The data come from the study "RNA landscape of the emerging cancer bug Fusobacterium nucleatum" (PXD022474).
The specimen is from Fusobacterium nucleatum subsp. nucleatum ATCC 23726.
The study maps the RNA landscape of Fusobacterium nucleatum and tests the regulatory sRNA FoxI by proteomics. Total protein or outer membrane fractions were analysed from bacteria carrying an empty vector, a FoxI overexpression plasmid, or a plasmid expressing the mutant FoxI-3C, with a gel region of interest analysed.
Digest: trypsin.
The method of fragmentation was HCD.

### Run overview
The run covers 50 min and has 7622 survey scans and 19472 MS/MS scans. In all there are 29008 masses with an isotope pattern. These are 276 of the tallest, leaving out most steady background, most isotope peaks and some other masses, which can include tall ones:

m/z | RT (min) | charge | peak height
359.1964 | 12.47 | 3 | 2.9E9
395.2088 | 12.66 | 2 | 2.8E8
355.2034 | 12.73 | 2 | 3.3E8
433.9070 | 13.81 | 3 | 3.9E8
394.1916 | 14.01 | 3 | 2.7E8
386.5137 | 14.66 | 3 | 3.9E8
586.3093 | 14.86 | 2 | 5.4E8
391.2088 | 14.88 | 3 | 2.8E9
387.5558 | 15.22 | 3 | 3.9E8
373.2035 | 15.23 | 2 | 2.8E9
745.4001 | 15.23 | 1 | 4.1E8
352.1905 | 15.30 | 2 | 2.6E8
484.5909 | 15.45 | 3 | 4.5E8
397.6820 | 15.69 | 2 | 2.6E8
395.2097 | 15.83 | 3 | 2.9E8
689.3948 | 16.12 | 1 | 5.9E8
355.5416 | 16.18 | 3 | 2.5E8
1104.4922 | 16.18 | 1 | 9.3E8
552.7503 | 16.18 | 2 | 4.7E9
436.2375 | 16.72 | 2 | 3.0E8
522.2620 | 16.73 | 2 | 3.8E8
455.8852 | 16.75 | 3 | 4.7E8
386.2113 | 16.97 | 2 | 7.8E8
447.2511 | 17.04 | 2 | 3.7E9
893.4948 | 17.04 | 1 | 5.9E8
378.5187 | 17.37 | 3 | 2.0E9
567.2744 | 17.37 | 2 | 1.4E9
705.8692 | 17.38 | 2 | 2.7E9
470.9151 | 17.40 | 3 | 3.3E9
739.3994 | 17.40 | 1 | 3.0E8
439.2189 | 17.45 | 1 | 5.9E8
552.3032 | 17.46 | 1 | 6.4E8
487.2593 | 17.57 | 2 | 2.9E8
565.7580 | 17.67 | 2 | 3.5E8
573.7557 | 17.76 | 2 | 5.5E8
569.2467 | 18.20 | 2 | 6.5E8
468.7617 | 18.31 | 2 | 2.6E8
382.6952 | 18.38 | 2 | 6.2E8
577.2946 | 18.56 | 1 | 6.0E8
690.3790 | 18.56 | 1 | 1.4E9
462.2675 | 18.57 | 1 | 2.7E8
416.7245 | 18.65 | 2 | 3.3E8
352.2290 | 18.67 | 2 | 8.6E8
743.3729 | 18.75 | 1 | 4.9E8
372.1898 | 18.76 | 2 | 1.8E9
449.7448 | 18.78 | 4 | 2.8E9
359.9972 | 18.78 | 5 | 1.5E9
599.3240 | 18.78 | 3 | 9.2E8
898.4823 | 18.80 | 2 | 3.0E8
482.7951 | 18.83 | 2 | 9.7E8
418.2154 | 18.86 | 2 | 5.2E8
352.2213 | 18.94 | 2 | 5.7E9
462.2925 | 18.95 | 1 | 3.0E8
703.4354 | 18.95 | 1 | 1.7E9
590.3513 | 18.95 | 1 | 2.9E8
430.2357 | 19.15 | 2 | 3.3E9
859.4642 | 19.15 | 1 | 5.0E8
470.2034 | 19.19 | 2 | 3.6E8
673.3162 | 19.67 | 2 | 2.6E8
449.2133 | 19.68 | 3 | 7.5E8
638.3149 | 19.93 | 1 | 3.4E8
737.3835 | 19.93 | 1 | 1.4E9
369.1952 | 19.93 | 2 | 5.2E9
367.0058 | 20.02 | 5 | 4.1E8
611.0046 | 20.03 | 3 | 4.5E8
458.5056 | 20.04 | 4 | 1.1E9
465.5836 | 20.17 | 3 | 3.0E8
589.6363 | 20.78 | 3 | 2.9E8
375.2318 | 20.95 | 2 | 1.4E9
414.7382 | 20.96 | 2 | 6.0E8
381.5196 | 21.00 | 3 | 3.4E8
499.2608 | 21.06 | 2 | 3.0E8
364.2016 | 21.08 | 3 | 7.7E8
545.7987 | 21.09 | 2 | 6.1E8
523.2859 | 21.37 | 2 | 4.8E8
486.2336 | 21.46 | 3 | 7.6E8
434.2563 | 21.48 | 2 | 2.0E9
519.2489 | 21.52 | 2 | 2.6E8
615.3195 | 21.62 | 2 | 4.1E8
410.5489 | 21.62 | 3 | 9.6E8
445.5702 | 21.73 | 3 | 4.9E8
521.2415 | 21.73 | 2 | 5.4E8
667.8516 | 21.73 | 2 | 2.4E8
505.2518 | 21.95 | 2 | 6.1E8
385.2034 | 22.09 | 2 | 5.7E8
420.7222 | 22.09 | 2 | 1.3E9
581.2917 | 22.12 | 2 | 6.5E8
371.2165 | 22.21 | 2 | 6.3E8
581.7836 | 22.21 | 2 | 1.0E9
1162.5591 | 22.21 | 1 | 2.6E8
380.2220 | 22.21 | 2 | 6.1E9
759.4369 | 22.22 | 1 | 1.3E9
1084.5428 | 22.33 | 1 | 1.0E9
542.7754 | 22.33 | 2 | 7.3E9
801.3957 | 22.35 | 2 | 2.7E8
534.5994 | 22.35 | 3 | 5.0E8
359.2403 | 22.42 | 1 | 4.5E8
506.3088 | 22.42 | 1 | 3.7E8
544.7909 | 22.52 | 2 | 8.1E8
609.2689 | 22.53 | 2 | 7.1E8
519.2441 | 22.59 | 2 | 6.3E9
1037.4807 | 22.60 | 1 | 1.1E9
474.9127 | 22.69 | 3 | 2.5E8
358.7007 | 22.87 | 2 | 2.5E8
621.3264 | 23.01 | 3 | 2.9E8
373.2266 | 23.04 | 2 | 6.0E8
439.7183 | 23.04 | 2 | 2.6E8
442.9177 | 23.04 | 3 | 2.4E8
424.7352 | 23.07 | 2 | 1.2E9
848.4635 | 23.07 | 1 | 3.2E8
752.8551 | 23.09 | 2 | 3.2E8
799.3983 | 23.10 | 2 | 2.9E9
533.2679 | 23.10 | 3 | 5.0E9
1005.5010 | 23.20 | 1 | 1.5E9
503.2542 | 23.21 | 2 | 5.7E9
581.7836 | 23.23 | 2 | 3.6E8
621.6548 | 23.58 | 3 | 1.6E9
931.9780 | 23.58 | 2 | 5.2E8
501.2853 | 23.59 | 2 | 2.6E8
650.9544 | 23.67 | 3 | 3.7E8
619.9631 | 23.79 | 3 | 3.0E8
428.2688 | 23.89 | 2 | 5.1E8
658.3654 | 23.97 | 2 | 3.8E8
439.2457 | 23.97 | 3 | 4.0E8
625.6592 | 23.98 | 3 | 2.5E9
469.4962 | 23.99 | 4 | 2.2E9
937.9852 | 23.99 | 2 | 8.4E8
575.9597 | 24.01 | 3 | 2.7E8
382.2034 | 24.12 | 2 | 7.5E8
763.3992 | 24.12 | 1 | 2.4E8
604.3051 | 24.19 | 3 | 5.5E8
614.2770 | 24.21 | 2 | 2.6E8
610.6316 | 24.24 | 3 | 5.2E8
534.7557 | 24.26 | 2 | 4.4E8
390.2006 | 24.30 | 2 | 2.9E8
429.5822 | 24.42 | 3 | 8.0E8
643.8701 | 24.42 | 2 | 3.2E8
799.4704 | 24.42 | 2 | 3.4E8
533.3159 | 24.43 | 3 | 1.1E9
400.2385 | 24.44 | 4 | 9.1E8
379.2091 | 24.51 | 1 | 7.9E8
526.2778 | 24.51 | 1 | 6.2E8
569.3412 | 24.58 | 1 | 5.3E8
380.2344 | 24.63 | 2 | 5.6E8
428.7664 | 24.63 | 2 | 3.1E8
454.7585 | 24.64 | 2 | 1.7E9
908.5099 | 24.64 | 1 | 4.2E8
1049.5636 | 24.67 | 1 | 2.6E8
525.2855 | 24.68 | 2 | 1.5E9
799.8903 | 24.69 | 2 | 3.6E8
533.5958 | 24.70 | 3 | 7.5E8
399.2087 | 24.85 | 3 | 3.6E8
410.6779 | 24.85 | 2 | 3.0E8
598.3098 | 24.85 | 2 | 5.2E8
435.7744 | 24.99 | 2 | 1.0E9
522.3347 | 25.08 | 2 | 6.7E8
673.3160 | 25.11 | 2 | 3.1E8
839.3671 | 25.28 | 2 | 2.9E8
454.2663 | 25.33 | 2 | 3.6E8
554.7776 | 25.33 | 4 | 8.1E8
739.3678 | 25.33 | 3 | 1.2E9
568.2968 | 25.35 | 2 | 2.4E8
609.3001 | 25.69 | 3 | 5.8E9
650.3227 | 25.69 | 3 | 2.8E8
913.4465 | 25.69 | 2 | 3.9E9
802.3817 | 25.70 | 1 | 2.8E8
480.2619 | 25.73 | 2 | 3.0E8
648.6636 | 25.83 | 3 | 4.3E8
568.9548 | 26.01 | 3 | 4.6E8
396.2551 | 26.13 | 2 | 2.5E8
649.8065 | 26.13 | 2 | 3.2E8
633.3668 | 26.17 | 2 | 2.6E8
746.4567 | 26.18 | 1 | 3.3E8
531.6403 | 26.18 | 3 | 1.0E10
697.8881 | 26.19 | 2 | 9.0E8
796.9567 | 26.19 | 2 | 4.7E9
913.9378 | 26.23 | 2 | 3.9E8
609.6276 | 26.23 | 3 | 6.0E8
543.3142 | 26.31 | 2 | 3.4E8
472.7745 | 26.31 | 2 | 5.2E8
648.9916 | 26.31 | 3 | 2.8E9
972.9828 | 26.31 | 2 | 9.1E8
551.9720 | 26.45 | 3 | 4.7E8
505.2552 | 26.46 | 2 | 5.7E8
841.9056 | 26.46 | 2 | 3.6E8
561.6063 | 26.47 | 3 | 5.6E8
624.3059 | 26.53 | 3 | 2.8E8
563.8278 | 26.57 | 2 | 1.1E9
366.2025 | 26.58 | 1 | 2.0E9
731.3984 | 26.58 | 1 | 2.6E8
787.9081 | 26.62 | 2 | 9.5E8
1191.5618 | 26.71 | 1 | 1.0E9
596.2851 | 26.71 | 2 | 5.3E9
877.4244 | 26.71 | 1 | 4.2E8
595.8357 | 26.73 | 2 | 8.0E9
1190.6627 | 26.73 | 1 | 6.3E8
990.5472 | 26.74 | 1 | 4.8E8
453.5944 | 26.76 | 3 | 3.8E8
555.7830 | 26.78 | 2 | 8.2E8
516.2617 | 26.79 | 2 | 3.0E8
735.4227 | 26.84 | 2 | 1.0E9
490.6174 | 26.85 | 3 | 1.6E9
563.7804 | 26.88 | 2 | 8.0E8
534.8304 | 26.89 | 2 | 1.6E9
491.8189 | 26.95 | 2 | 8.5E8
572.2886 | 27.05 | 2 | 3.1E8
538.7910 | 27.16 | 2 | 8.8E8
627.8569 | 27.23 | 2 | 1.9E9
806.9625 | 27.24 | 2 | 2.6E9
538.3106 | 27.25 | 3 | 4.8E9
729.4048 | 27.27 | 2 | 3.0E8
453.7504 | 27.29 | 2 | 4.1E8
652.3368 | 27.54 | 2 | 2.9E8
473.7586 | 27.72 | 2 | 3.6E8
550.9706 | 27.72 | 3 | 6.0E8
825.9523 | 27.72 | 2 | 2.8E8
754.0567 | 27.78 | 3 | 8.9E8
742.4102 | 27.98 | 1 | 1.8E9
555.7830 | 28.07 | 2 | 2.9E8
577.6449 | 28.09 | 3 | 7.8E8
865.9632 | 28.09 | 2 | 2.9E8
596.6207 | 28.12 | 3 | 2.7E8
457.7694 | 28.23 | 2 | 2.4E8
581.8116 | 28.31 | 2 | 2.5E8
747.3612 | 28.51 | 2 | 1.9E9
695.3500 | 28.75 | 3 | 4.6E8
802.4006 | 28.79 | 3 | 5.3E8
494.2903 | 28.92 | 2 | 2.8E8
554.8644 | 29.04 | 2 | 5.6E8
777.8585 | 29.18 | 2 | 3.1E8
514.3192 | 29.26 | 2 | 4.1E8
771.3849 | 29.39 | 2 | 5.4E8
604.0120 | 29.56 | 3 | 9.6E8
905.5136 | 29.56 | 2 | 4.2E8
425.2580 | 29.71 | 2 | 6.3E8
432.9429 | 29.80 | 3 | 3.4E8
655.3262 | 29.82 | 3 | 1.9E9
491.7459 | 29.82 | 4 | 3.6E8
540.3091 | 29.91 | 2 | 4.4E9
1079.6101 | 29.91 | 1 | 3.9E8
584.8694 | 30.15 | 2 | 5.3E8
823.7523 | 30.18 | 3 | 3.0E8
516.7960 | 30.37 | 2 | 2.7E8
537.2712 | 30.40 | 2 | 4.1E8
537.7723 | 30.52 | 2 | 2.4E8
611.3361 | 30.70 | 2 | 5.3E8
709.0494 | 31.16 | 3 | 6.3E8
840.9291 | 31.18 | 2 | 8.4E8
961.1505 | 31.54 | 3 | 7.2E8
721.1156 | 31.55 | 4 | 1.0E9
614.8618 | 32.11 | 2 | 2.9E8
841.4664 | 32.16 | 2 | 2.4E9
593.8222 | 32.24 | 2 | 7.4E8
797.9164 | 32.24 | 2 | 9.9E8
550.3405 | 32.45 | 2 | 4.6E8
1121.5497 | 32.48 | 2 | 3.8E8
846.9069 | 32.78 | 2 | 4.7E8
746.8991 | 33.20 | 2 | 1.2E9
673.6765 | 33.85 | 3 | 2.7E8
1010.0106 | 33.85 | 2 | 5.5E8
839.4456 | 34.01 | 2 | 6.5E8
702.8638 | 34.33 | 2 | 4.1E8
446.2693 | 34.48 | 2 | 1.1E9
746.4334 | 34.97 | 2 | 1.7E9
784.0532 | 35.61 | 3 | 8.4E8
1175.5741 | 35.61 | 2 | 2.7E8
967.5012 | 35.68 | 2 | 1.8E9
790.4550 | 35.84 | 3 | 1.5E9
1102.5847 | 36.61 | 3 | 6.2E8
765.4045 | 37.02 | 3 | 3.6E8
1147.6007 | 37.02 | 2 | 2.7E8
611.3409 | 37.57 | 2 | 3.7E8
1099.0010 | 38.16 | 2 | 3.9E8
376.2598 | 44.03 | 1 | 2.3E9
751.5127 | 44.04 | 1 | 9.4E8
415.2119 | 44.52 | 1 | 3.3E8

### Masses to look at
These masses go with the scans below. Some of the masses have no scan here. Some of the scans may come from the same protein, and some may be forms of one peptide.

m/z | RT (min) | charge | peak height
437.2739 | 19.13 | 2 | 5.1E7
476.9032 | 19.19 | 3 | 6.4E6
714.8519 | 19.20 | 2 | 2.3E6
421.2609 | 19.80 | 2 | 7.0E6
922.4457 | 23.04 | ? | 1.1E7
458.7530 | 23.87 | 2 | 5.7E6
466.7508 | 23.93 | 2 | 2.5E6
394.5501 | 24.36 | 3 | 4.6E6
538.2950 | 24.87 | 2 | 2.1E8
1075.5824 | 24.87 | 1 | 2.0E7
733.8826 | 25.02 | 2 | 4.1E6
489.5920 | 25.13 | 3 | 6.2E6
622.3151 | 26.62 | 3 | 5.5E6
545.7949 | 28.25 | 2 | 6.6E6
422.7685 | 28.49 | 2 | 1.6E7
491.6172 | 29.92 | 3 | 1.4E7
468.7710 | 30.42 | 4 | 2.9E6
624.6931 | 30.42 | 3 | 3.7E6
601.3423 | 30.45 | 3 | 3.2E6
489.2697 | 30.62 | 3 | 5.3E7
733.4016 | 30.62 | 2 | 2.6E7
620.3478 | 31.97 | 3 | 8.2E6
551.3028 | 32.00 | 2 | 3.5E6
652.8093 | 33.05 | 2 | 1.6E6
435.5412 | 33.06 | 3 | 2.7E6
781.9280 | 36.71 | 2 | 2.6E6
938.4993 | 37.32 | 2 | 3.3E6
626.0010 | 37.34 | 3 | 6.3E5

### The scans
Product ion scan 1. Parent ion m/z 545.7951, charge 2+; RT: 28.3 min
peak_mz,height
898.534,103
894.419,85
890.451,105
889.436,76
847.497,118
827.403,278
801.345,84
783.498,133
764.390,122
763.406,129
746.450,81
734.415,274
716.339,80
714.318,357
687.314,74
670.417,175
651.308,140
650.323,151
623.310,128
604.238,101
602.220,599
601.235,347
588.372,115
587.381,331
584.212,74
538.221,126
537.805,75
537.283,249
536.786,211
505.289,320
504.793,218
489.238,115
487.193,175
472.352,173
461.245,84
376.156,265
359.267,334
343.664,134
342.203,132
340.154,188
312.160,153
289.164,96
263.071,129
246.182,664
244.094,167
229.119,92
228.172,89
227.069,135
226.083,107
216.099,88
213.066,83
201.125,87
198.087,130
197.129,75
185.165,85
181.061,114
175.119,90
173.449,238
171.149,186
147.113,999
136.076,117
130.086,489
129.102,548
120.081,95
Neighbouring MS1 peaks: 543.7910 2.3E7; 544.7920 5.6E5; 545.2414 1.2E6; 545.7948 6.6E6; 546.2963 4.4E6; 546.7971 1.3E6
Explained peaks: y1 147.113, y2 246.182, b5-NH3 602.220, y1-H2O 129.102, y1-NH3 130.086, b6-H2O 714.318, b5-H2O 601.235, y3 359.267, y5 587.381, b7-H2O 827.403, y6 734.415, int DLM[Oxidation] 376.156, precursor-NH3^2+ 537.283, precursor-H2O^2+ 536.786, b3-NH3 340.154, y6-CH4SO 670.417, b4-NH3 487.193, y4 472.352, b2 244.094, b2-NH3 227.069, y7-CH4SO 783.498, int DII 342.203, int M[Oxidation]D 263.071, y7 847.497, int LM[Oxidation]DI 489.238, b2-H2O 226.083, y8-CH4SO 898.534, int DL 229.119, y2-H2O 228.172, a2 216.099, int DL-CO 201.125
Candidates, best first:
#1 QDLM[Oxidation]DIIVK (very strong)

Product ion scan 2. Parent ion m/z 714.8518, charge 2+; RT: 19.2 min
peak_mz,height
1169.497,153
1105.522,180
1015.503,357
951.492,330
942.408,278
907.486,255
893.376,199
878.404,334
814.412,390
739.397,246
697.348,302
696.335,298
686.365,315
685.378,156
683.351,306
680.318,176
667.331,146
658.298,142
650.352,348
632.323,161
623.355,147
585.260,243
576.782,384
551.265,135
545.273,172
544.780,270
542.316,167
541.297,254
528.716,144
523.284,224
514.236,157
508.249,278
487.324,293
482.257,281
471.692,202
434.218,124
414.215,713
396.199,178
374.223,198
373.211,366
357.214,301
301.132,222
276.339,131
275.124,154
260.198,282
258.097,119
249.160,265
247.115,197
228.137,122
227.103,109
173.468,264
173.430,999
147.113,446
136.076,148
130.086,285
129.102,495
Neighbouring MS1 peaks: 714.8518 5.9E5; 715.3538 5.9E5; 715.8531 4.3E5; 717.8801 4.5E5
Explained peaks: b3 414.215, y1-H2O 129.102, y1 147.113, y9^2+ 576.782, y8 1015.503, y8-CH4SO 951.492, y3-NH3 357.214, y4 487.324, y1-NH3 130.086, y2 260.198, y8^2+ 508.249, y9-CH4SO^2+ 544.780, a2 249.160, b9^2+ 585.260, b7^2+ 471.692, b3-H2O 396.199, b5 680.318, b9 1169.497, immonium Y 136.076, y10^2+ 658.298, b4 551.265
Candidates, best first:
#1 IYHHEM[Oxidation]DINIK (very strong)

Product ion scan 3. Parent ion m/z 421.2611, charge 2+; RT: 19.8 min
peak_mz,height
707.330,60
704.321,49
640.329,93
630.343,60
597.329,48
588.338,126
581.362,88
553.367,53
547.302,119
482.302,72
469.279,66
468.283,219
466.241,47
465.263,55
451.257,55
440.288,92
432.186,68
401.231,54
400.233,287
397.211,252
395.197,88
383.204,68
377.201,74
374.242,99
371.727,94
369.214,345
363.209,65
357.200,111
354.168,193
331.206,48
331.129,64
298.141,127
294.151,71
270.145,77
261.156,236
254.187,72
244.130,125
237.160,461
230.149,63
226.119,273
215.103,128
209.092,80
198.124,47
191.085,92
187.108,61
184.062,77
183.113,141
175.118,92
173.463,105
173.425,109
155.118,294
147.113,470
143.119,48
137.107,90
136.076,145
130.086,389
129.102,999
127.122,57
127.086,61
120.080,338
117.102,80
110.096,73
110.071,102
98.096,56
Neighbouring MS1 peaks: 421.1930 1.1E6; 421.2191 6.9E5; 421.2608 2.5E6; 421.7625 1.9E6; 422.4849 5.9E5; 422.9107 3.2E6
Explained peaks: y1-H2O 129.102, y1 147.113, y4^2+ 237.160, y1-NH3 130.086, b3 369.214, y2 261.156, b4 468.283, y5 588.338, y2-NH3 244.130, y3 374.242, a4 440.288, b5 581.362, b2 254.187, a1 98.096, b4-NH3 451.257
Candidates, best first:
#1 [Delta:H(2)C(2)]-VKDVLNK (strong)

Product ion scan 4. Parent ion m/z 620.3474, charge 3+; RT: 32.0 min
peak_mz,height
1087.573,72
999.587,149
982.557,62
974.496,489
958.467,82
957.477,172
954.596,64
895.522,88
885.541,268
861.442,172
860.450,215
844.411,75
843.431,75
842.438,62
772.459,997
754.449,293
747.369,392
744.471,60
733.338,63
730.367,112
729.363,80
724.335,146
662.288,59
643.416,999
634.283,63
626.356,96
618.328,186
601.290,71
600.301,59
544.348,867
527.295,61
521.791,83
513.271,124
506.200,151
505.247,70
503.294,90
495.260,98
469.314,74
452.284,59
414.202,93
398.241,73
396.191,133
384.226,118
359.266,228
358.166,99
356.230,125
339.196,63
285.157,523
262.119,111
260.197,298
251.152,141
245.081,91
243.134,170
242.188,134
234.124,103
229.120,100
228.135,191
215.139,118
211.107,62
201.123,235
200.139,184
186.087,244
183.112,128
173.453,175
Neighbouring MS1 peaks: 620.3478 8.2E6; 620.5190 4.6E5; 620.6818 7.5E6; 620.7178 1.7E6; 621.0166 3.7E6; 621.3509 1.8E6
Explained peaks: y6 643.416, y7 772.459, y5 544.348, int VGQ 285.157, b8 974.496, b6 747.369, y2 260.197, y7-H2O 754.449, y8 885.541, int GQ 186.087, int EV-CO 201.123, y3 359.266, b7 860.450, int LN 228.135, b5 618.328, int LN-CO 200.139, b8-NH3 957.477, int EL 243.134, y9 999.587, b2 242.188, b3 356.230, int VGQV 384.226, int EL-CO 215.139, int NF 262.119, int NF-CO 234.124, int EV 229.120, int EVGQ 414.202, b4 503.294, b6-H2O 729.363, b7-NH3 843.431, y4-H2O 469.314, int GQVL 398.241, b9 1087.573, y9-NH3 982.557, int EV-H2O 211.107, b7-H2O 842.438, b10-NH3^2+ 600.301
Candidates, best first:
#1 LKNFDELNIEVGQVLK (very strong)

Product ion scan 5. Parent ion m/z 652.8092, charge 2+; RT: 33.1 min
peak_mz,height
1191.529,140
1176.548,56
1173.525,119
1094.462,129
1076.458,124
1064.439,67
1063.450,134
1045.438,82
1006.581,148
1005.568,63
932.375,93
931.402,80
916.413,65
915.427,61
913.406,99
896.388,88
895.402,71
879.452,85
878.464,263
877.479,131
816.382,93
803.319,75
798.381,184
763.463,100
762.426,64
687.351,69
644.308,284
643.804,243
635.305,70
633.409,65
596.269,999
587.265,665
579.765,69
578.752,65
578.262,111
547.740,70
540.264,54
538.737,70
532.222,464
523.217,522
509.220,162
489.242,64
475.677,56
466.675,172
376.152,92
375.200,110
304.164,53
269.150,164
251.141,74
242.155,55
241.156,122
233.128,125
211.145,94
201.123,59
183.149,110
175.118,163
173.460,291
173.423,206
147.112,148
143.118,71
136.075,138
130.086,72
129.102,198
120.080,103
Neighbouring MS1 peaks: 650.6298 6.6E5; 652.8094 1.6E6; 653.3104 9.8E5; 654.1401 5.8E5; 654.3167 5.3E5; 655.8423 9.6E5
Explained peaks: y9^2+ 596.269, y9-H2O^2+ 587.265, precursor-H2O^2+ isotope 644.308, precursor-H2O^2+ 643.804, y1-H2O 129.102, y6-H2O 798.381, y1 147.112, y9 1191.529, immonium Y 136.075, y8 1094.462, y8-H2O 1076.458, y9-H2O 1173.525, a2 183.149, immonium F 120.080, y7-H2O 913.406, b2 211.145, y6 816.382, int PYD 376.152, b8 1045.438, y7 931.402, y1-NH3 130.086, y8-H2O^2+ 538.737, y8^2+ 547.740, y5 687.351, b4 489.242, y4 540.264
Candidates, best first:
#1 IPYDEFLEIK, carrying a calcium ion in place of two protons (+37.947 Da) at an undetermined site (strong)

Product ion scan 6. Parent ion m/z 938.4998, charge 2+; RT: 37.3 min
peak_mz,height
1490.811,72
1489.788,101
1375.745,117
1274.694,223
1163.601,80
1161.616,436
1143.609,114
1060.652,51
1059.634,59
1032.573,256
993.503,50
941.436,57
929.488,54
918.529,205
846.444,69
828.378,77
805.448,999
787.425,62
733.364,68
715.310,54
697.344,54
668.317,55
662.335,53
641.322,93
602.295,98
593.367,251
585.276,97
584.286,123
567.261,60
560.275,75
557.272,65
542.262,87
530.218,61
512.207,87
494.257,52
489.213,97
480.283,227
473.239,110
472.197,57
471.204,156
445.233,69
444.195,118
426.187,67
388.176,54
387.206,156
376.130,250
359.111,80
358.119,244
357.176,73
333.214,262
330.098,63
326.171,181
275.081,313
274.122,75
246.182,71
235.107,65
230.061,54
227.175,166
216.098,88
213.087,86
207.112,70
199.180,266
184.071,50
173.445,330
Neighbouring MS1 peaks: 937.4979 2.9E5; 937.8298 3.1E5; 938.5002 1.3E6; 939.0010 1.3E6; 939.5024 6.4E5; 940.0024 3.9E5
Explained peaks: y7 805.448, y10 1161.616, int C[Carbamidomethyl]N 275.081, a2 199.180, y3 333.214, y9 1032.573, y5 593.367, int C[Carbamidomethyl]NT 376.130, int C[Carbamidomethyl]NT-H2O 358.119, y4 480.283, y11 1274.694, y8 918.529, int LPD 326.171, b2 227.175, b3 387.206, b5-H2O 584.286, y12 1375.745, y10-H2O 1143.609, int PDLF 473.239, y13 1489.788, b5 602.295, b5-NH3 585.276, int LC[Carbamidomethyl]NT 489.213, int NT 216.098, int PD 213.087, int PDLFS 560.275, int LC[Carbamidomethyl] 274.122, int IEN 357.176, y2 246.182, int FS-CO 207.112, int FS 235.107, b8-NH3 941.436, precursor-H2O^2+ 929.488
Candidates, best first:
#1 LLC[Carbamidomethyl]NTIENLPDLFSVK (very strong)

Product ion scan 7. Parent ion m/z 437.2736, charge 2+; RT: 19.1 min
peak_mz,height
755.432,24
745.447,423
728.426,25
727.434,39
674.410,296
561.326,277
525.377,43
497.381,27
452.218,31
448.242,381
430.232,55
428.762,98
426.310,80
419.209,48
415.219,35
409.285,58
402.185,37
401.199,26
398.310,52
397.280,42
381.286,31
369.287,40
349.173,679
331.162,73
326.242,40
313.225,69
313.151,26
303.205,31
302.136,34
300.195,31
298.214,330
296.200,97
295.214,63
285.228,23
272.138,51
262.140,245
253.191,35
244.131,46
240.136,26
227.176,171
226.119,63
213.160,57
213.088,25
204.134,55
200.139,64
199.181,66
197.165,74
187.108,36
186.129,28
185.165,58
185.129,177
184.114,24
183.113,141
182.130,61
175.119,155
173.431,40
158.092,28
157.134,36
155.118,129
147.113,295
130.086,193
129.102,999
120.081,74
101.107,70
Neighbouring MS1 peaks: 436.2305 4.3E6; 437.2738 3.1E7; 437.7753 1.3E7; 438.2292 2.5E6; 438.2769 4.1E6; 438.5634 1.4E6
Explained peaks: y1-H2O 129.102, y3 349.173, y7 745.447, y4 448.242, int ALL 298.214, y6 674.410, y1 147.113, y5 561.326, y2 262.140, y1-NH3 130.086, int AL 185.129, int LL 227.176, b2-NH3 183.113, precursor-NH3^2+ 428.762, b3-NH3 296.200, b4 426.310, y3-H2O 331.162, a1 101.107, b3 313.225, int LL-CO 199.181, b2 200.139, b3-H2O 295.214, b2-H2O 182.130, b4-NH3 409.285, int LV-CO 185.165, int LV 213.160, y4-H2O 430.232, y2-H2O 244.131, b5 525.377, int ALLV 397.280, int LLV 326.242, b7 727.434, int AL-CO 157.134, int VS 187.108, int LVSD 415.219, int VSD 302.136, a5 497.381, y7-NH3 728.426, b2-NH3 isotope 184.114, a3 285.228
Candidates, best first:
#1 KALLVSDK (very strong)

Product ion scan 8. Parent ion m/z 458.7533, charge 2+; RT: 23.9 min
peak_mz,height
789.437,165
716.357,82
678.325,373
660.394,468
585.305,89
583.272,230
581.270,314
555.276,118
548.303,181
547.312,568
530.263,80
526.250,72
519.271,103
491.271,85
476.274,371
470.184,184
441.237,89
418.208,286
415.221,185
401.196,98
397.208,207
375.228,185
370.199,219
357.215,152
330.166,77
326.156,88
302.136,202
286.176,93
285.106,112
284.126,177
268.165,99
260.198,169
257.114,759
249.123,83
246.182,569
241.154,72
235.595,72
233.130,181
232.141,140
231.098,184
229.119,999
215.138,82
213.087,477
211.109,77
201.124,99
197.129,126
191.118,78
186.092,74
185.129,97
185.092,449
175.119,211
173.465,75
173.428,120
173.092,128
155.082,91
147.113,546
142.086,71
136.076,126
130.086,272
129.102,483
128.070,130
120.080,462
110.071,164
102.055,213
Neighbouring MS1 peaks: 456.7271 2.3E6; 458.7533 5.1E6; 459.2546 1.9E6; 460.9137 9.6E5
Explained peaks: a2 229.119, b2 257.114, y2 246.182, y5 547.312, y1 147.113, y1-H2O 129.102, int TE-H2O 213.087, y6 660.394, y4 476.274, y1-NH3 130.086, b3 370.199, immonium E 102.055, int ATE 302.136, int ELAT 415.221, y3 375.228, int TE 231.098, int ATE-H2O 284.126, y7 789.437, y3-H2O 357.215, b1 128.070, int AT 173.092, int LAT-H2O 268.165, int LA 185.129, int LAT 286.176, int AT-H2O 155.082, b4 441.237, int TEV 330.166
Candidates, best first:
#1 [Delta:H(2)C(2)]-TELATEVK (strong)

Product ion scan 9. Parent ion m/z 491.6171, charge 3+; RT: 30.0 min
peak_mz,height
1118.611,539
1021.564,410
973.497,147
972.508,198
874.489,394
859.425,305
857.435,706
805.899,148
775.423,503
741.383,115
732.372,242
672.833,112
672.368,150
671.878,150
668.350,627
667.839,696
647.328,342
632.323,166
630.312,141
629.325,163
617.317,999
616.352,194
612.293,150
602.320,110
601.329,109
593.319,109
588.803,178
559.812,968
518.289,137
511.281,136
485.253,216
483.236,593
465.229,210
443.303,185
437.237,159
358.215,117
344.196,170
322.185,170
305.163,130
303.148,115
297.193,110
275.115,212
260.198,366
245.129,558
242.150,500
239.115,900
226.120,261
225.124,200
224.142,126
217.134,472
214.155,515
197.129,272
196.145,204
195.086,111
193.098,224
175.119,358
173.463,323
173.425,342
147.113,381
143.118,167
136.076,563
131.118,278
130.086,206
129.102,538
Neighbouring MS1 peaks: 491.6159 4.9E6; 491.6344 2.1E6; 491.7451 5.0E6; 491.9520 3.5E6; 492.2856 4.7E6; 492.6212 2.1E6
Explained peaks: y9^2+ 559.812, y9 1118.611, y1-H2O 129.102, a2 214.155, y6 775.423, b2 242.150, y8 1021.564, y7 874.489, y1 147.113, y2 260.198, y5 647.328, y1-NH3 130.086, b2-NH3 225.124, y10^2+ 616.352, int PFV 344.196, y5-H2O 629.325, y11-NH3^2+ 671.878, y4 518.289, y8^2+ 511.281, b2-H2O 224.142, int LPF 358.215
Candidates, best first:
#1 IQLPFVKEEELK (very strong)
Looks chimeric with: HTPFFTGYRPQFYFR, charge 4, m/z 491.75; its peaks: y1 175.119, b2 239.115, b4 483.236, y3 485.253, y4 632.323, y6 857.435

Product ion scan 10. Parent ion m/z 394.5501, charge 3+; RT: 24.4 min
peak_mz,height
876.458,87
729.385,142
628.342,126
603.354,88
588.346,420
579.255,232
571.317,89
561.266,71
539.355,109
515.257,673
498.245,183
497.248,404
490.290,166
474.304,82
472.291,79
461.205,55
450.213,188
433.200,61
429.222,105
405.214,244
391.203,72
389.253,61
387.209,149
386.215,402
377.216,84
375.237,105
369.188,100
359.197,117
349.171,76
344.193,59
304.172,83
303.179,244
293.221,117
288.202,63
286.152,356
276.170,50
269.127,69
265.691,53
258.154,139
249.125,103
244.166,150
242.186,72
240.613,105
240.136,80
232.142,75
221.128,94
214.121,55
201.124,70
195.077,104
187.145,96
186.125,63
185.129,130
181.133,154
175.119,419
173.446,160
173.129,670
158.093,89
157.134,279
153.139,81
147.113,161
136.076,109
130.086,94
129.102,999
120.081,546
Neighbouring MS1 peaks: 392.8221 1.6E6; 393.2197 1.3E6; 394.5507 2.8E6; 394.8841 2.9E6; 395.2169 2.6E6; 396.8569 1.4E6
Explained peaks: y4-CH4SO 515.257, immonium F 120.081, y1 175.119, y3-CH4SO 386.215, y2-NH3 286.152, y2 303.179, y4 579.255, y3 450.213, y6-CH4SO 729.385, y5-CH4SO 628.342, y1-NH3 158.093, y7-CH4SO 876.458, int KFT 377.216, b4-H2O 472.291, b2 242.186, b3-H2O^2+ 186.125, b3 389.253
Candidates, best first:
#1 LKFTIEM[Oxidation]QR (very strong)

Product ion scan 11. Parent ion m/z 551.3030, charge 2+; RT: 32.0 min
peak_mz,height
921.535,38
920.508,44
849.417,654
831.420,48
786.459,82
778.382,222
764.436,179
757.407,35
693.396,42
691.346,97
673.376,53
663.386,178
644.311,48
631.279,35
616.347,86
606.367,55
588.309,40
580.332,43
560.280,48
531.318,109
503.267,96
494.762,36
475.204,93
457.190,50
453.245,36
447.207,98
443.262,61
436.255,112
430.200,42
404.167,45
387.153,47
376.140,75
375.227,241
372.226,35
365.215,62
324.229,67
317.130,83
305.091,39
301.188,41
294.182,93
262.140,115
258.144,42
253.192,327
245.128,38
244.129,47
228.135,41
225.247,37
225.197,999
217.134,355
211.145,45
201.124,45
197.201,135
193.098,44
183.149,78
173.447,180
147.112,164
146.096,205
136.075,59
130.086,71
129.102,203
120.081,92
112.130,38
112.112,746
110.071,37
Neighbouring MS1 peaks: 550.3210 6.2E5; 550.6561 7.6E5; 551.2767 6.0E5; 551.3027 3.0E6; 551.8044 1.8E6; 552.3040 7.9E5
Explained peaks: a2 225.197, a1 112.112, y8 849.417, b2 253.192, y3 375.227, y7 778.382, y1-H2O 129.102, y1 147.112, y2 262.140, y5 531.318, y6 691.346, int C[Carbamidomethyl]GV 317.130, y1-NH3 130.086, b3 324.229, y2-H2O 244.129, int SC[Carbamidomethyl]G 305.091
Candidates, best first:
#1 [Delta:H(2)C(2)]-ILASC[Carbamidomethyl]GVLDK (moderate)

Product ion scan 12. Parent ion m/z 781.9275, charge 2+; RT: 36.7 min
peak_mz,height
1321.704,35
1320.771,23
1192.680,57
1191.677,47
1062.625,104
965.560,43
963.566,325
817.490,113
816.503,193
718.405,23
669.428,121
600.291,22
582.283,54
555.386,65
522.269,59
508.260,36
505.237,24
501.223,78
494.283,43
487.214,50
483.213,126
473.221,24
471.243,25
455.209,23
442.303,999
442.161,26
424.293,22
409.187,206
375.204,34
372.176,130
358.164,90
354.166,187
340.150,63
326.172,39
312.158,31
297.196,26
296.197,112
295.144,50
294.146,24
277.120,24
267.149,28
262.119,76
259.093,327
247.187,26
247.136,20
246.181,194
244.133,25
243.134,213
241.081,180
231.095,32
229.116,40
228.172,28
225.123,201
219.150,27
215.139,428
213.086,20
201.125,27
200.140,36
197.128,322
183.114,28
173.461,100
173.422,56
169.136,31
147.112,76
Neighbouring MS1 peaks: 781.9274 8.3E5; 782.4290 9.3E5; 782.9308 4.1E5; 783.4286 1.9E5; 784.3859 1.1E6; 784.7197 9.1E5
Explained peaks: y4 442.303, a2 215.139, int EE 259.093, y8 963.566, int PV 197.128, b2 243.134, int FFN 409.187, b2-H2O 225.123, y2 246.181, y7 816.503, b3-H2O 354.166, int EE-H2O 241.081, b3 372.176, b4-H2O 483.213, y6 669.428, int PVV 296.197, y9 1062.625, b4 501.223, int FN 262.119, y1 147.112, y5 555.386, int FFNI 522.269, y10 isotope 1192.680, int FF 295.144, y10 1191.677, int EV 229.116, int FNI 375.204, int FF-CO 267.149, y2-H2O 228.172, int EV-CO 201.125, int LEEV 471.243, a4 473.221, y4-H2O 424.293, b5 600.291
Candidates, best first:
#1 ELEEVFFNIPVVK (very strong)

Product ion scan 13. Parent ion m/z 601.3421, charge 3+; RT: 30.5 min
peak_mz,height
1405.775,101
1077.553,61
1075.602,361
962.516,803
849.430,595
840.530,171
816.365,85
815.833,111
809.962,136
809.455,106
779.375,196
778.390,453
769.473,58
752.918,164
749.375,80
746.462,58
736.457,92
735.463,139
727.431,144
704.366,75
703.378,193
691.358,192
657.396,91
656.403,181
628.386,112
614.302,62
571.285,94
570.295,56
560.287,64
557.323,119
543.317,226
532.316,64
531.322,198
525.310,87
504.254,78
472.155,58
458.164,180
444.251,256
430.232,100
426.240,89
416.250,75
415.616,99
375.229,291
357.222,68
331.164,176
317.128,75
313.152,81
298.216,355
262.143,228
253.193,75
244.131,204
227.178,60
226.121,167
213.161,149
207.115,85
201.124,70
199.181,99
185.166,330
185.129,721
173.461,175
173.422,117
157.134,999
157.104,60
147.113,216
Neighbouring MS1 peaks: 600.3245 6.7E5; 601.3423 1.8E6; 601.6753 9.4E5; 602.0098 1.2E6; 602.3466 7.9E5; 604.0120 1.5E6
Explained peaks: a2 157.134, y9 962.516, b2 185.129, y8 849.430, y7 778.390, y10 1075.602, b3 298.216, int LV-CO 185.166, y3 375.229, int SDKI 444.251, y2 262.143, y1 147.113, y2-H2O 244.131, y5 531.322, y13^2+ 703.378, y6 691.358, int SDK 331.164, b8 840.530, y14^2+ 752.918, int LV 213.161, b7 727.431, y15^2+ isotope 809.962, y15^2+ 809.455, y13 1405.775, int LL-CO 199.181, int SDK-H2O 313.152, y3-H2O 357.222, int LL 227.178
Candidates, best first:
#1 ALLVSDKILASC[Carbamidomethyl]GVLDK (very strong)

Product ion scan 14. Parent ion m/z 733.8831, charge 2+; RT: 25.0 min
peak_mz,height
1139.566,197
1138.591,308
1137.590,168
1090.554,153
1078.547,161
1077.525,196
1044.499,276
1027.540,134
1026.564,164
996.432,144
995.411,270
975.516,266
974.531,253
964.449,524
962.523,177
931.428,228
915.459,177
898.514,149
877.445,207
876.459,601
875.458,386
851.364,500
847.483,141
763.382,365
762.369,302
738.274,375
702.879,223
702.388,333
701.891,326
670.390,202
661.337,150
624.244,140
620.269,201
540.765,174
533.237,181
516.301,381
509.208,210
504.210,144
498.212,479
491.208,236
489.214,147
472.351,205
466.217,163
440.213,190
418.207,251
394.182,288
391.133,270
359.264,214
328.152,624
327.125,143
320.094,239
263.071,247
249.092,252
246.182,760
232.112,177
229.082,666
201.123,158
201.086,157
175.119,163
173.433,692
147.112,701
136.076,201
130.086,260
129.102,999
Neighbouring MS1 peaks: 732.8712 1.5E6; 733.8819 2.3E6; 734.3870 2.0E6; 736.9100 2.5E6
Compared with scan 1, the neutral mass is about 376.18 Da heavier. Recurring here: that scan's y1, y2, y3, y4 and y7. Shifted by that mass: that scan's b2 to 620.269 (b5 here).
Explained peaks: y1-H2O 129.102, y2 246.182, y1 147.112, b8^2+ 498.212, b9-CH4SO 1044.499, b8 995.411, y1-NH3 130.086, b2 249.092, y3 359.264, y4 472.351, b5 620.269, y8 962.523, b8-H2O^2+ 489.214, int QDLM[Oxidation] 504.210, y7 847.483
Candidates, best first:
#1 M[Oxidation]TKQDLM[Oxidation]DIIVK (very strong)

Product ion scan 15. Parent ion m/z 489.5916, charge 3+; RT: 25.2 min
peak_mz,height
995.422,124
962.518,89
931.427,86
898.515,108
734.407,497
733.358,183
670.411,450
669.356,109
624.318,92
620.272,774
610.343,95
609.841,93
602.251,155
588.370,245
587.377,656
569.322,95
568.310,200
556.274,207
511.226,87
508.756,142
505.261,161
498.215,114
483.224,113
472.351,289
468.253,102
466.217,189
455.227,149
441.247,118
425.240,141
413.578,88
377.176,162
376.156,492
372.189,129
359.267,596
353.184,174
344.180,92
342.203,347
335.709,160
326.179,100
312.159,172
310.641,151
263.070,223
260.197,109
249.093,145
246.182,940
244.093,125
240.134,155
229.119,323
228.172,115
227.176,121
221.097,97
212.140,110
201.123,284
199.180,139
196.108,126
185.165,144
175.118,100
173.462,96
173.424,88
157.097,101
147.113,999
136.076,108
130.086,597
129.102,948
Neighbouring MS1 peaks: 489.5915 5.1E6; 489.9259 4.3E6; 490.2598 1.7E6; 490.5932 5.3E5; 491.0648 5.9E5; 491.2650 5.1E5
The same neutral mass as scan 14, in a different charge state and at about the same time. Shared peaks include that scan's b5, b8, b8^2+, y1, y2, y3, y4 and y8.
Explained peaks: y1 147.113, y1-H2O 129.102, y2 246.182, b5 620.272, y5 587.377, y1-NH3 130.086, y3 359.267, y6 734.407, int DLM[Oxidation] 376.156, y6-CH4SO 670.411, int DII 342.203, int DL 229.119, y4 472.351, int DL-CO 201.123, int M[Oxidation]D 263.070, b5-CH4SO 556.274, b6 733.358, b5^2+ 310.641, b2 249.093, int II-CO 199.180, int KQD 372.189, int QD 244.093, b8 995.422, int II 227.176, b4-CH4SO 441.247, y2-H2O 228.172, b8^2+ 498.215, b6-CH4SO 669.356, a2 221.097, y10^2+ isotope 610.343, y10^2+ 609.841, y8 962.518, b8-CH4SO 931.427
Candidates, best first:
#1 M[Oxidation]TKQDLM[Oxidation]DIIVK (very strong)

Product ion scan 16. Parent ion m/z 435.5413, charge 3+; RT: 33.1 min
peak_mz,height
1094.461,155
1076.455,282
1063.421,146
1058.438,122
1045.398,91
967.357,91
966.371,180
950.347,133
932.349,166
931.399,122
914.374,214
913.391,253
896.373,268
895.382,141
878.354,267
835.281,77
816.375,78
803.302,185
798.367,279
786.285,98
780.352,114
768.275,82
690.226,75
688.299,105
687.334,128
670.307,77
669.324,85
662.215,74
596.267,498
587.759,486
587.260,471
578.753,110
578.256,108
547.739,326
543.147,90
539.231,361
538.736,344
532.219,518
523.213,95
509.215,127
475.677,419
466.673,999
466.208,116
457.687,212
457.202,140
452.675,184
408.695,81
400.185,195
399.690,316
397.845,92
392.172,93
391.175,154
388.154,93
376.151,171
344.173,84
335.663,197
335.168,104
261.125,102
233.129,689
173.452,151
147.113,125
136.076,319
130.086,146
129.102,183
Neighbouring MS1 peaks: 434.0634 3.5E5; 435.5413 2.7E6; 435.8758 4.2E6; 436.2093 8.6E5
Same neutral mass as scan 5, at another charge and at about the same time. The peaks in common include that scan's y1, y5, y6, y7, y8, y8^2+ and y9^2+.
Explained peaks: int PY-CO 233.129, y9^2+ 596.267, y9-NH3^2+ 587.759, y9-H2O^2+ 587.260, y8-NH3^2+ 539.231, y8-H2O^2+ 538.736, y8^2+ 547.739, immonium Y 136.076, y6-H2O^2+ 399.690, y8-H2O 1076.455, y6-H2O 798.367, y7-H2O 913.391, y7-NH3 914.374, y7-NH3^2+ 457.687, y5-NH3^2+ 335.663, y6-NH3^2+ 400.185, y1-H2O 129.102, int PYD 376.151, y8 1094.461, y1-NH3 130.086, y7-H2O^2+ 457.202, y5 687.334, y1 147.113, y7 931.399, y7^2+ 466.208, y5-H2O^2+ 335.168, int PY 261.125, y9^3+ 397.845, y5-H2O 669.324, y5^2+ 344.173, y6^2+ 408.695, y6 816.375, y5-NH3 670.307
Candidates, best first:
#1 IPYDEFLEIK + a calcium ion in place of two protons (+37.947 Da) (site open) (strong)

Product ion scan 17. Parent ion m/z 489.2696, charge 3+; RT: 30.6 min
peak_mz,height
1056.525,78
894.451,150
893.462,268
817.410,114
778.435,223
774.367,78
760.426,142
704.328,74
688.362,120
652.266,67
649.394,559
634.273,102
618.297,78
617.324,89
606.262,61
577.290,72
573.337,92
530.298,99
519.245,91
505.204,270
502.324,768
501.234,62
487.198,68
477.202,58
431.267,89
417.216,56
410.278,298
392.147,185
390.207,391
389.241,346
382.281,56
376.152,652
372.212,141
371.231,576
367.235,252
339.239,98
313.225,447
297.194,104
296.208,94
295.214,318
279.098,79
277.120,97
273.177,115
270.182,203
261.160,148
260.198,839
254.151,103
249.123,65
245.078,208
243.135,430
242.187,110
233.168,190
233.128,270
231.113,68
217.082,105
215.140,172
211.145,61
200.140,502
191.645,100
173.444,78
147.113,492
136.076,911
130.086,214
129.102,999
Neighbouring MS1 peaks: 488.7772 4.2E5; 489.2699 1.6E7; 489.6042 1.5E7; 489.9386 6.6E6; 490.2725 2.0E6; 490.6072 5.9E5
Explained peaks: y1-H2O 129.102, immonium Y 136.076, y2 260.198, y4 502.324, int PYD 376.152, y3-H2O 371.231, y5 649.394, b2 200.140, y1 147.113, b3 313.225, int LE 243.135, y3 389.241, b3-H2O 295.214, b4 410.278, y7 893.462, y6 778.435, y1-NH3 130.086, int DE 245.078, int DEF 392.147, int LE-CO 215.140, int FL 261.160, y6-H2O 760.426, y3-NH3 372.212, b6 688.362, b7 817.410, y2-H2O 242.187, int DE-CO 217.082, int KIP 339.239, int EF 277.120, b5 573.337, int EFLE 519.245, int YD 279.098, y8 1056.525, y9^2+ 577.290, int PYDEF 652.266, int EF-CO 249.123, int IP 211.145, a4 382.281
Candidates, best first:
#1 AKIPYDEFLEIK (very strong)

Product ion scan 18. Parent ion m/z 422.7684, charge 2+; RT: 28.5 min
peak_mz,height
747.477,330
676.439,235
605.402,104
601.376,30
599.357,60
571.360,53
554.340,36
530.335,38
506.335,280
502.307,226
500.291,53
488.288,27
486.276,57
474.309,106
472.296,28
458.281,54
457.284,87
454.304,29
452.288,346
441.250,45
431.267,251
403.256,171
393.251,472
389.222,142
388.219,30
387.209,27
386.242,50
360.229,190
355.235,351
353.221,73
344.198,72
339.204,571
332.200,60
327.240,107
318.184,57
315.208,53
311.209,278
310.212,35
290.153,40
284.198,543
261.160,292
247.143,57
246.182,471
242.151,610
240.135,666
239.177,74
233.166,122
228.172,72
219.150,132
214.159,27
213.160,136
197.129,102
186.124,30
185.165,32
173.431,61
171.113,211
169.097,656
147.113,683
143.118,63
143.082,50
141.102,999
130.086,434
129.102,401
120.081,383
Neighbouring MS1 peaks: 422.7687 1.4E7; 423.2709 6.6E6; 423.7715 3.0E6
Explained peaks: y1 147.113, b2 242.151, int QLP 339.204, y3 393.251, y2 246.182, y1-NH3 130.086, y1-H2O 129.102, immonium F 120.081, b3 355.235, b4 452.288, a3 327.240, int LPFV 457.284, int PFV 344.198, y2-H2O 228.172, b5 599.357, a5 571.360, y4-H2O 472.296
Candidates, best first:
#1 IQLPFVK (weak)

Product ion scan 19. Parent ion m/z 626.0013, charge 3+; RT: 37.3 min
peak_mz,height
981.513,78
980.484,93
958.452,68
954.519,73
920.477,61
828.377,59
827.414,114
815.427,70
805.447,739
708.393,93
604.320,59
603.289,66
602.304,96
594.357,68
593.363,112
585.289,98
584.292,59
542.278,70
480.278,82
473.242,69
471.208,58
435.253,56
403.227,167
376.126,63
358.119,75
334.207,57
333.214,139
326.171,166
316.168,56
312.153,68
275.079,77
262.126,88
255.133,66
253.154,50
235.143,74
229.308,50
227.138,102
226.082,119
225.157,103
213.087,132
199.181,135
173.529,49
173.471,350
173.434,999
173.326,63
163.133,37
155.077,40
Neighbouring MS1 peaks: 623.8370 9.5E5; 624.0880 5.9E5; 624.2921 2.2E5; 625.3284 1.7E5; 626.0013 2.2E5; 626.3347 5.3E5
The same neutral mass as scan 6, in a different charge state and at about the same time. Shared peaks include scan 6's b5, y3, y4, y5 and y7.
Explained peaks: y7 805.447, y7^2+ 403.227, int LPD 326.171, y3 333.214, a2 199.181, y5 593.363, b5 602.304, y6 708.393, y4 480.278, int C[Carbamidomethyl]NT-H2O 358.119, int PDLF 473.242, b8 958.452, int C[Carbamidomethyl]NT 376.126, b5-H2O 584.292
Candidates, best first:
#1 LLC[Carbamidomethyl]NTIENLPDLFSVK (strong)

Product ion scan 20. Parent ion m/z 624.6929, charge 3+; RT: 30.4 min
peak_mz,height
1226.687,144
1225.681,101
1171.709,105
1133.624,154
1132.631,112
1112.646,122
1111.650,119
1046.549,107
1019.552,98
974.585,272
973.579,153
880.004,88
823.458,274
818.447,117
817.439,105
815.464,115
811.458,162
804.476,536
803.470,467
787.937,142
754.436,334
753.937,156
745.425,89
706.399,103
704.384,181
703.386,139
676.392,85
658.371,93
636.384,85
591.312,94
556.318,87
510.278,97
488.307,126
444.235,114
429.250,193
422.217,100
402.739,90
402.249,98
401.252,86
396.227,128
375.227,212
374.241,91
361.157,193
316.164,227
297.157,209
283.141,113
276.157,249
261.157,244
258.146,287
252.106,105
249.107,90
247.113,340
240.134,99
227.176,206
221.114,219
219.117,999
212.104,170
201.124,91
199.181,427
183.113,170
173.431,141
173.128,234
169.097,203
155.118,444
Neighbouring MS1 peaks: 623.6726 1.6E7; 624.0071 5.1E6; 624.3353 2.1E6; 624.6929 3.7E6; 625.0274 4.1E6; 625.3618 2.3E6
Explained peaks: a2 199.181, y15^2+ 823.458, y2 261.157, b2 227.176, y14^2+ 787.937, y10 1171.709, y3 374.241, y16^2+ 880.004
Candidates, best first:
#1 ILASC[Carbamidomethyl]GVLDKVKDVLNK (strong)

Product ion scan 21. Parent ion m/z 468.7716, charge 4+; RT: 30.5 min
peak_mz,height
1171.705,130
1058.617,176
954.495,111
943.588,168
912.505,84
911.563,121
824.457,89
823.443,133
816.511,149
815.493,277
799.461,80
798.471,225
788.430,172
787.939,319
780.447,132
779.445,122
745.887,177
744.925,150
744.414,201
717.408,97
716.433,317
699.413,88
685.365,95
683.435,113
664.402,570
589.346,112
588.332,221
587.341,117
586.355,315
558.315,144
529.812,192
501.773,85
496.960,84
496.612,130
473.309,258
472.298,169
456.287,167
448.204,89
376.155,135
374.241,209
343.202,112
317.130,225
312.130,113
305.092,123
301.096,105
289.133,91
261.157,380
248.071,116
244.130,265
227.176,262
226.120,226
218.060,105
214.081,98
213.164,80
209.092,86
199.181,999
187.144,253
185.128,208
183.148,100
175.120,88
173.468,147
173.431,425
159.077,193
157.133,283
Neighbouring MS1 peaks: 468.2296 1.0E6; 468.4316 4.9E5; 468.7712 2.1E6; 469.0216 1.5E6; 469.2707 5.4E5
Same neutral mass as scan 20, in a different charge state and at about the same time. The peaks in common include that scan's b2, y2, y3, y10, y14^2+ and y15^2+.
Explained peaks: a2 199.181, y12^2+ 664.402, y2 261.157, y14^2+ 787.939, y6 716.433, y10^2+ 586.355, int LA-CO 157.133, y7 815.493, y2-NH3 244.130, b2 227.176, y4 473.309, int C[Carbamidomethyl]GV 317.130, y7-NH3 798.471, y5 588.332, y3 374.241, int LA 185.128, y13^2+ 744.414, int AS 159.077, y9^2+ 529.812, y9 1058.617, y8^2+ 472.298, y8 943.588, y4-NH3 456.287, y15^2+ 823.443, y13^3+ 496.612, y10 1171.705, int SC[Carbamidomethyl]G 305.092, int SC[Carbamidomethyl] 248.071, int C[Carbamidomethyl]G 218.060, y6-NH3 699.413
Candidates, best first:
#1 ILASC[Carbamidomethyl]GVLDKVKDVLNK (very strong)

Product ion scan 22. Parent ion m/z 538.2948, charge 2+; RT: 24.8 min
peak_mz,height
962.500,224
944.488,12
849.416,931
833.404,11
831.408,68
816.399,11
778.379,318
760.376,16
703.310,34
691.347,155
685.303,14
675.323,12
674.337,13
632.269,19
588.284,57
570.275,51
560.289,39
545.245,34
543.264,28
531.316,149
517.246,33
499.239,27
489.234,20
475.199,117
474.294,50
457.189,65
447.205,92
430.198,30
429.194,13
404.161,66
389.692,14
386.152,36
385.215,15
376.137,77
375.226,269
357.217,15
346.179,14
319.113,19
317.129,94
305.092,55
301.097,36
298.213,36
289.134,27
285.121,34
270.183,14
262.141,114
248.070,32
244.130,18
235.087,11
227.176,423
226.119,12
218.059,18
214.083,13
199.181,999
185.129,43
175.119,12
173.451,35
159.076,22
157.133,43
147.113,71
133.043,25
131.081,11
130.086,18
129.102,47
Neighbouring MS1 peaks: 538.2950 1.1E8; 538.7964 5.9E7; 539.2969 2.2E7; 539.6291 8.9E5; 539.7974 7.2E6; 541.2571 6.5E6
Relative to scan 13, the neutral mass is about 726.43 Da lighter. Shared peaks include that scan's y1, y2, y3, y5, y6, y7, y8 and y9. Moved by the same mass, divided by the ion's charge: scan 13's y14^2+ to 389.692 (y7^2+ here).
Explained peaks: a2 199.181, y8 849.416, b2 227.176, y7 778.379, y3 375.226, y9 962.500, y6 691.347, y5 531.316, y2 262.141, int C[Carbamidomethyl]GV 317.129, y1 147.113, y8-H2O 831.408, int SC[Carbamidomethyl]GV 404.161, int SC[Carbamidomethyl]G 305.092, y4 474.294, y1-H2O 129.102, int LA-CO 157.133, int LA 185.129, b3 298.213, int SC[Carbamidomethyl] 248.070, immonium C(cam) 133.043, int AS 159.076, int C[Carbamidomethyl]G 218.059, y2-H2O 244.130, y1-NH3 130.086, y3-H2O 357.217, y6^2+ 346.179, y7^2+ 389.692, int GVL 270.183, y9-H2O 944.488, int AS-CO 131.081
Candidates, best first:
#1 ILASC[Carbamidomethyl]GVLDK (very strong)

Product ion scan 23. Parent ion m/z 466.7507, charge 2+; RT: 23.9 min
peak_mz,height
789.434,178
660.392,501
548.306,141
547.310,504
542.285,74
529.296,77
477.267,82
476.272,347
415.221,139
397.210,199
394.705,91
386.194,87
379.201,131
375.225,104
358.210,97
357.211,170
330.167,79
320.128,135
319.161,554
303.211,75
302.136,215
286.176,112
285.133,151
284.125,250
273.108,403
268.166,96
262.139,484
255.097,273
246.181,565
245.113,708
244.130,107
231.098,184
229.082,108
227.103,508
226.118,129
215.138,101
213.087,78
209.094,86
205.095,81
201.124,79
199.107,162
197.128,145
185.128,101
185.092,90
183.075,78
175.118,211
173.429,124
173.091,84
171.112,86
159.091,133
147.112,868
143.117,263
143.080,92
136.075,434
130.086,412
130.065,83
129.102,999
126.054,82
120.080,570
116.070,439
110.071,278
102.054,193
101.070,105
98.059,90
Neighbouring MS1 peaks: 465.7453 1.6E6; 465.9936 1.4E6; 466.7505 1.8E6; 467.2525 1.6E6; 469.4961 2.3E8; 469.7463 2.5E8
Relative to scan 8, the neutral mass is about 15.99 Da heavier. Recurring here: that scan's y1, y2, y3, y4, y5, y6 and y7. Moved by the same mass: that scan's b2 to 273.108, b3 to 386.194.
Explained peaks: y1-H2O 129.102, y1 147.112, a2 245.113, y2 246.181, y5 547.310, y6 660.392, a1 116.070, y1-NH3 130.086, b2 273.108, y4 476.272, b2-H2O 255.097, int ATE-H2O 284.125, int ATE 302.136, immonium E 102.054, y7 789.434, y3-H2O 357.211, int ELAT 415.221, int LAT 286.176, y3 375.225, int LAT-H2O 268.166, b3 386.194, int TEV 330.167, y5-H2O 529.296
Candidates, best first:
#1 [Acetyl]-TELATEVK (strong)

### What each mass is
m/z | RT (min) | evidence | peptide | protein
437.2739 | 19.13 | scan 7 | KALLVSDK | Alcohol dehydrogenase, iron-dependent (D5RB58)
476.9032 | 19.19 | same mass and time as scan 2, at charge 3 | IYHHEM[Oxidation]DINIK | arsenite-transporting ATPase (D5REL6)
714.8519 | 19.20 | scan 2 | IYHHEM[Oxidation]DINIK | arsenite-transporting ATPase (D5REL6)
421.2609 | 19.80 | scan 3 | [Delta:H(2)C(2)]-VKDVLNK | Alcohol dehydrogenase, iron-dependent (D5RB58)
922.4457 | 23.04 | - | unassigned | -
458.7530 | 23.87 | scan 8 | [Delta:H(2)C(2)]-TELATEVK | Alcohol dehydrogenase, iron-dependent (D5RB58)
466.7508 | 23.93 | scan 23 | [Acetyl]-TELATEVK | Alcohol dehydrogenase, iron-dependent (D5RB58)
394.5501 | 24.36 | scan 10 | LKFTIEM[Oxidation]QR | disA
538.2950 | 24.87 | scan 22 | ILASC[Carbamidomethyl]GVLDK | Alcohol dehydrogenase, iron-dependent (D5RB58)
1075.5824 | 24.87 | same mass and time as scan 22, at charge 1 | ILASC[Carbamidomethyl]GVLDK | Alcohol dehydrogenase, iron-dependent (D5RB58)
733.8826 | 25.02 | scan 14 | M[Oxidation]TKQDLM[Oxidation]DIIVK | disA
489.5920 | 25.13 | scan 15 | M[Oxidation]TKQDLM[Oxidation]DIIVK | disA
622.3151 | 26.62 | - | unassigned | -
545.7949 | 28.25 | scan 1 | QDLM[Oxidation]DIIVK | disA
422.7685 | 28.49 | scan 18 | IQLPFVK (only a guess) | arsenite-transporting ATPase (D5REL6), if the peptide is right
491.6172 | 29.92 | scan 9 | IQLPFVKEEELK | arsenite-transporting ATPase (D5REL6)
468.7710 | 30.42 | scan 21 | ILASC[Carbamidomethyl]GVLDKVKDVLNK | Alcohol dehydrogenase, iron-dependent (D5RB58)
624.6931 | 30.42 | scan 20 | ILASC[Carbamidomethyl]GVLDKVKDVLNK | Alcohol dehydrogenase, iron-dependent (D5RB58)
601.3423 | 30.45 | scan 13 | ALLVSDKILASC[Carbamidomethyl]GVLDK | Alcohol dehydrogenase, iron-dependent (D5RB58)
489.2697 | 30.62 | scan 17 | AKIPYDEFLEIK | Alcohol dehydrogenase, iron-dependent (D5RB58)
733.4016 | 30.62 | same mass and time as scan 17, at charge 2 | AKIPYDEFLEIK | Alcohol dehydrogenase, iron-dependent (D5RB58)
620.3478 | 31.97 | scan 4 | LKNFDELNIEVGQVLK | disA
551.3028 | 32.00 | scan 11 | [Delta:H(2)C(2)]-ILASC[Carbamidomethyl]GVLDK (uncertain) | Alcohol dehydrogenase, iron-dependent (D5RB58), if the peptide is right
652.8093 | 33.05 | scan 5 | IPYDEFLEIK with a calcium ion in place of two protons (+37.947 Da); the site is not settled | Alcohol dehydrogenase, iron-dependent (D5RB58)
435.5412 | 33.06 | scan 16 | IPYDEFLEIK with a calcium ion in place of two protons (+37.947 Da); the site is not settled | Alcohol dehydrogenase, iron-dependent (D5RB58)
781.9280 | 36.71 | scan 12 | ELEEVFFNIPVVK | arsenite-transporting ATPase (D5REL6)
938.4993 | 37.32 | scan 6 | LLC[Carbamidomethyl]NTIENLPDLFSVK | arsenite-transporting ATPase (D5REL6)
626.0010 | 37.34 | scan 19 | LLC[Carbamidomethyl]NTIENLPDLFSVK | arsenite-transporting ATPase (D5REL6)

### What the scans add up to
- Scans 1, 4, 10, 14 and 15: 4 peptides of DNA integrity scanning protein DisA (disA, Q8RGW9). These scans cover residues 1-12, 138-153 and 341-349 of its 349 residues.
- Scans 2, 6, 9, 12 and 19: 4 peptides of arsenite-transporting ATPase (HMPREF0397_1651, D5REL6). These scans cover residues 269-281, 297-312 and 331-353 of its 396 residues. Scan 18 may belong here too.
- Scans 3, 5, 7, 8, 13, 16, 17, 20, 21, 22 and 23: 8 peptides of Alcohol dehydrogenase, iron-dependent (HMPREF0397_0443, D5RB58). These scans cover residues 18-25 and 31-67 of its 234 residues. Scan 11 may belong here too.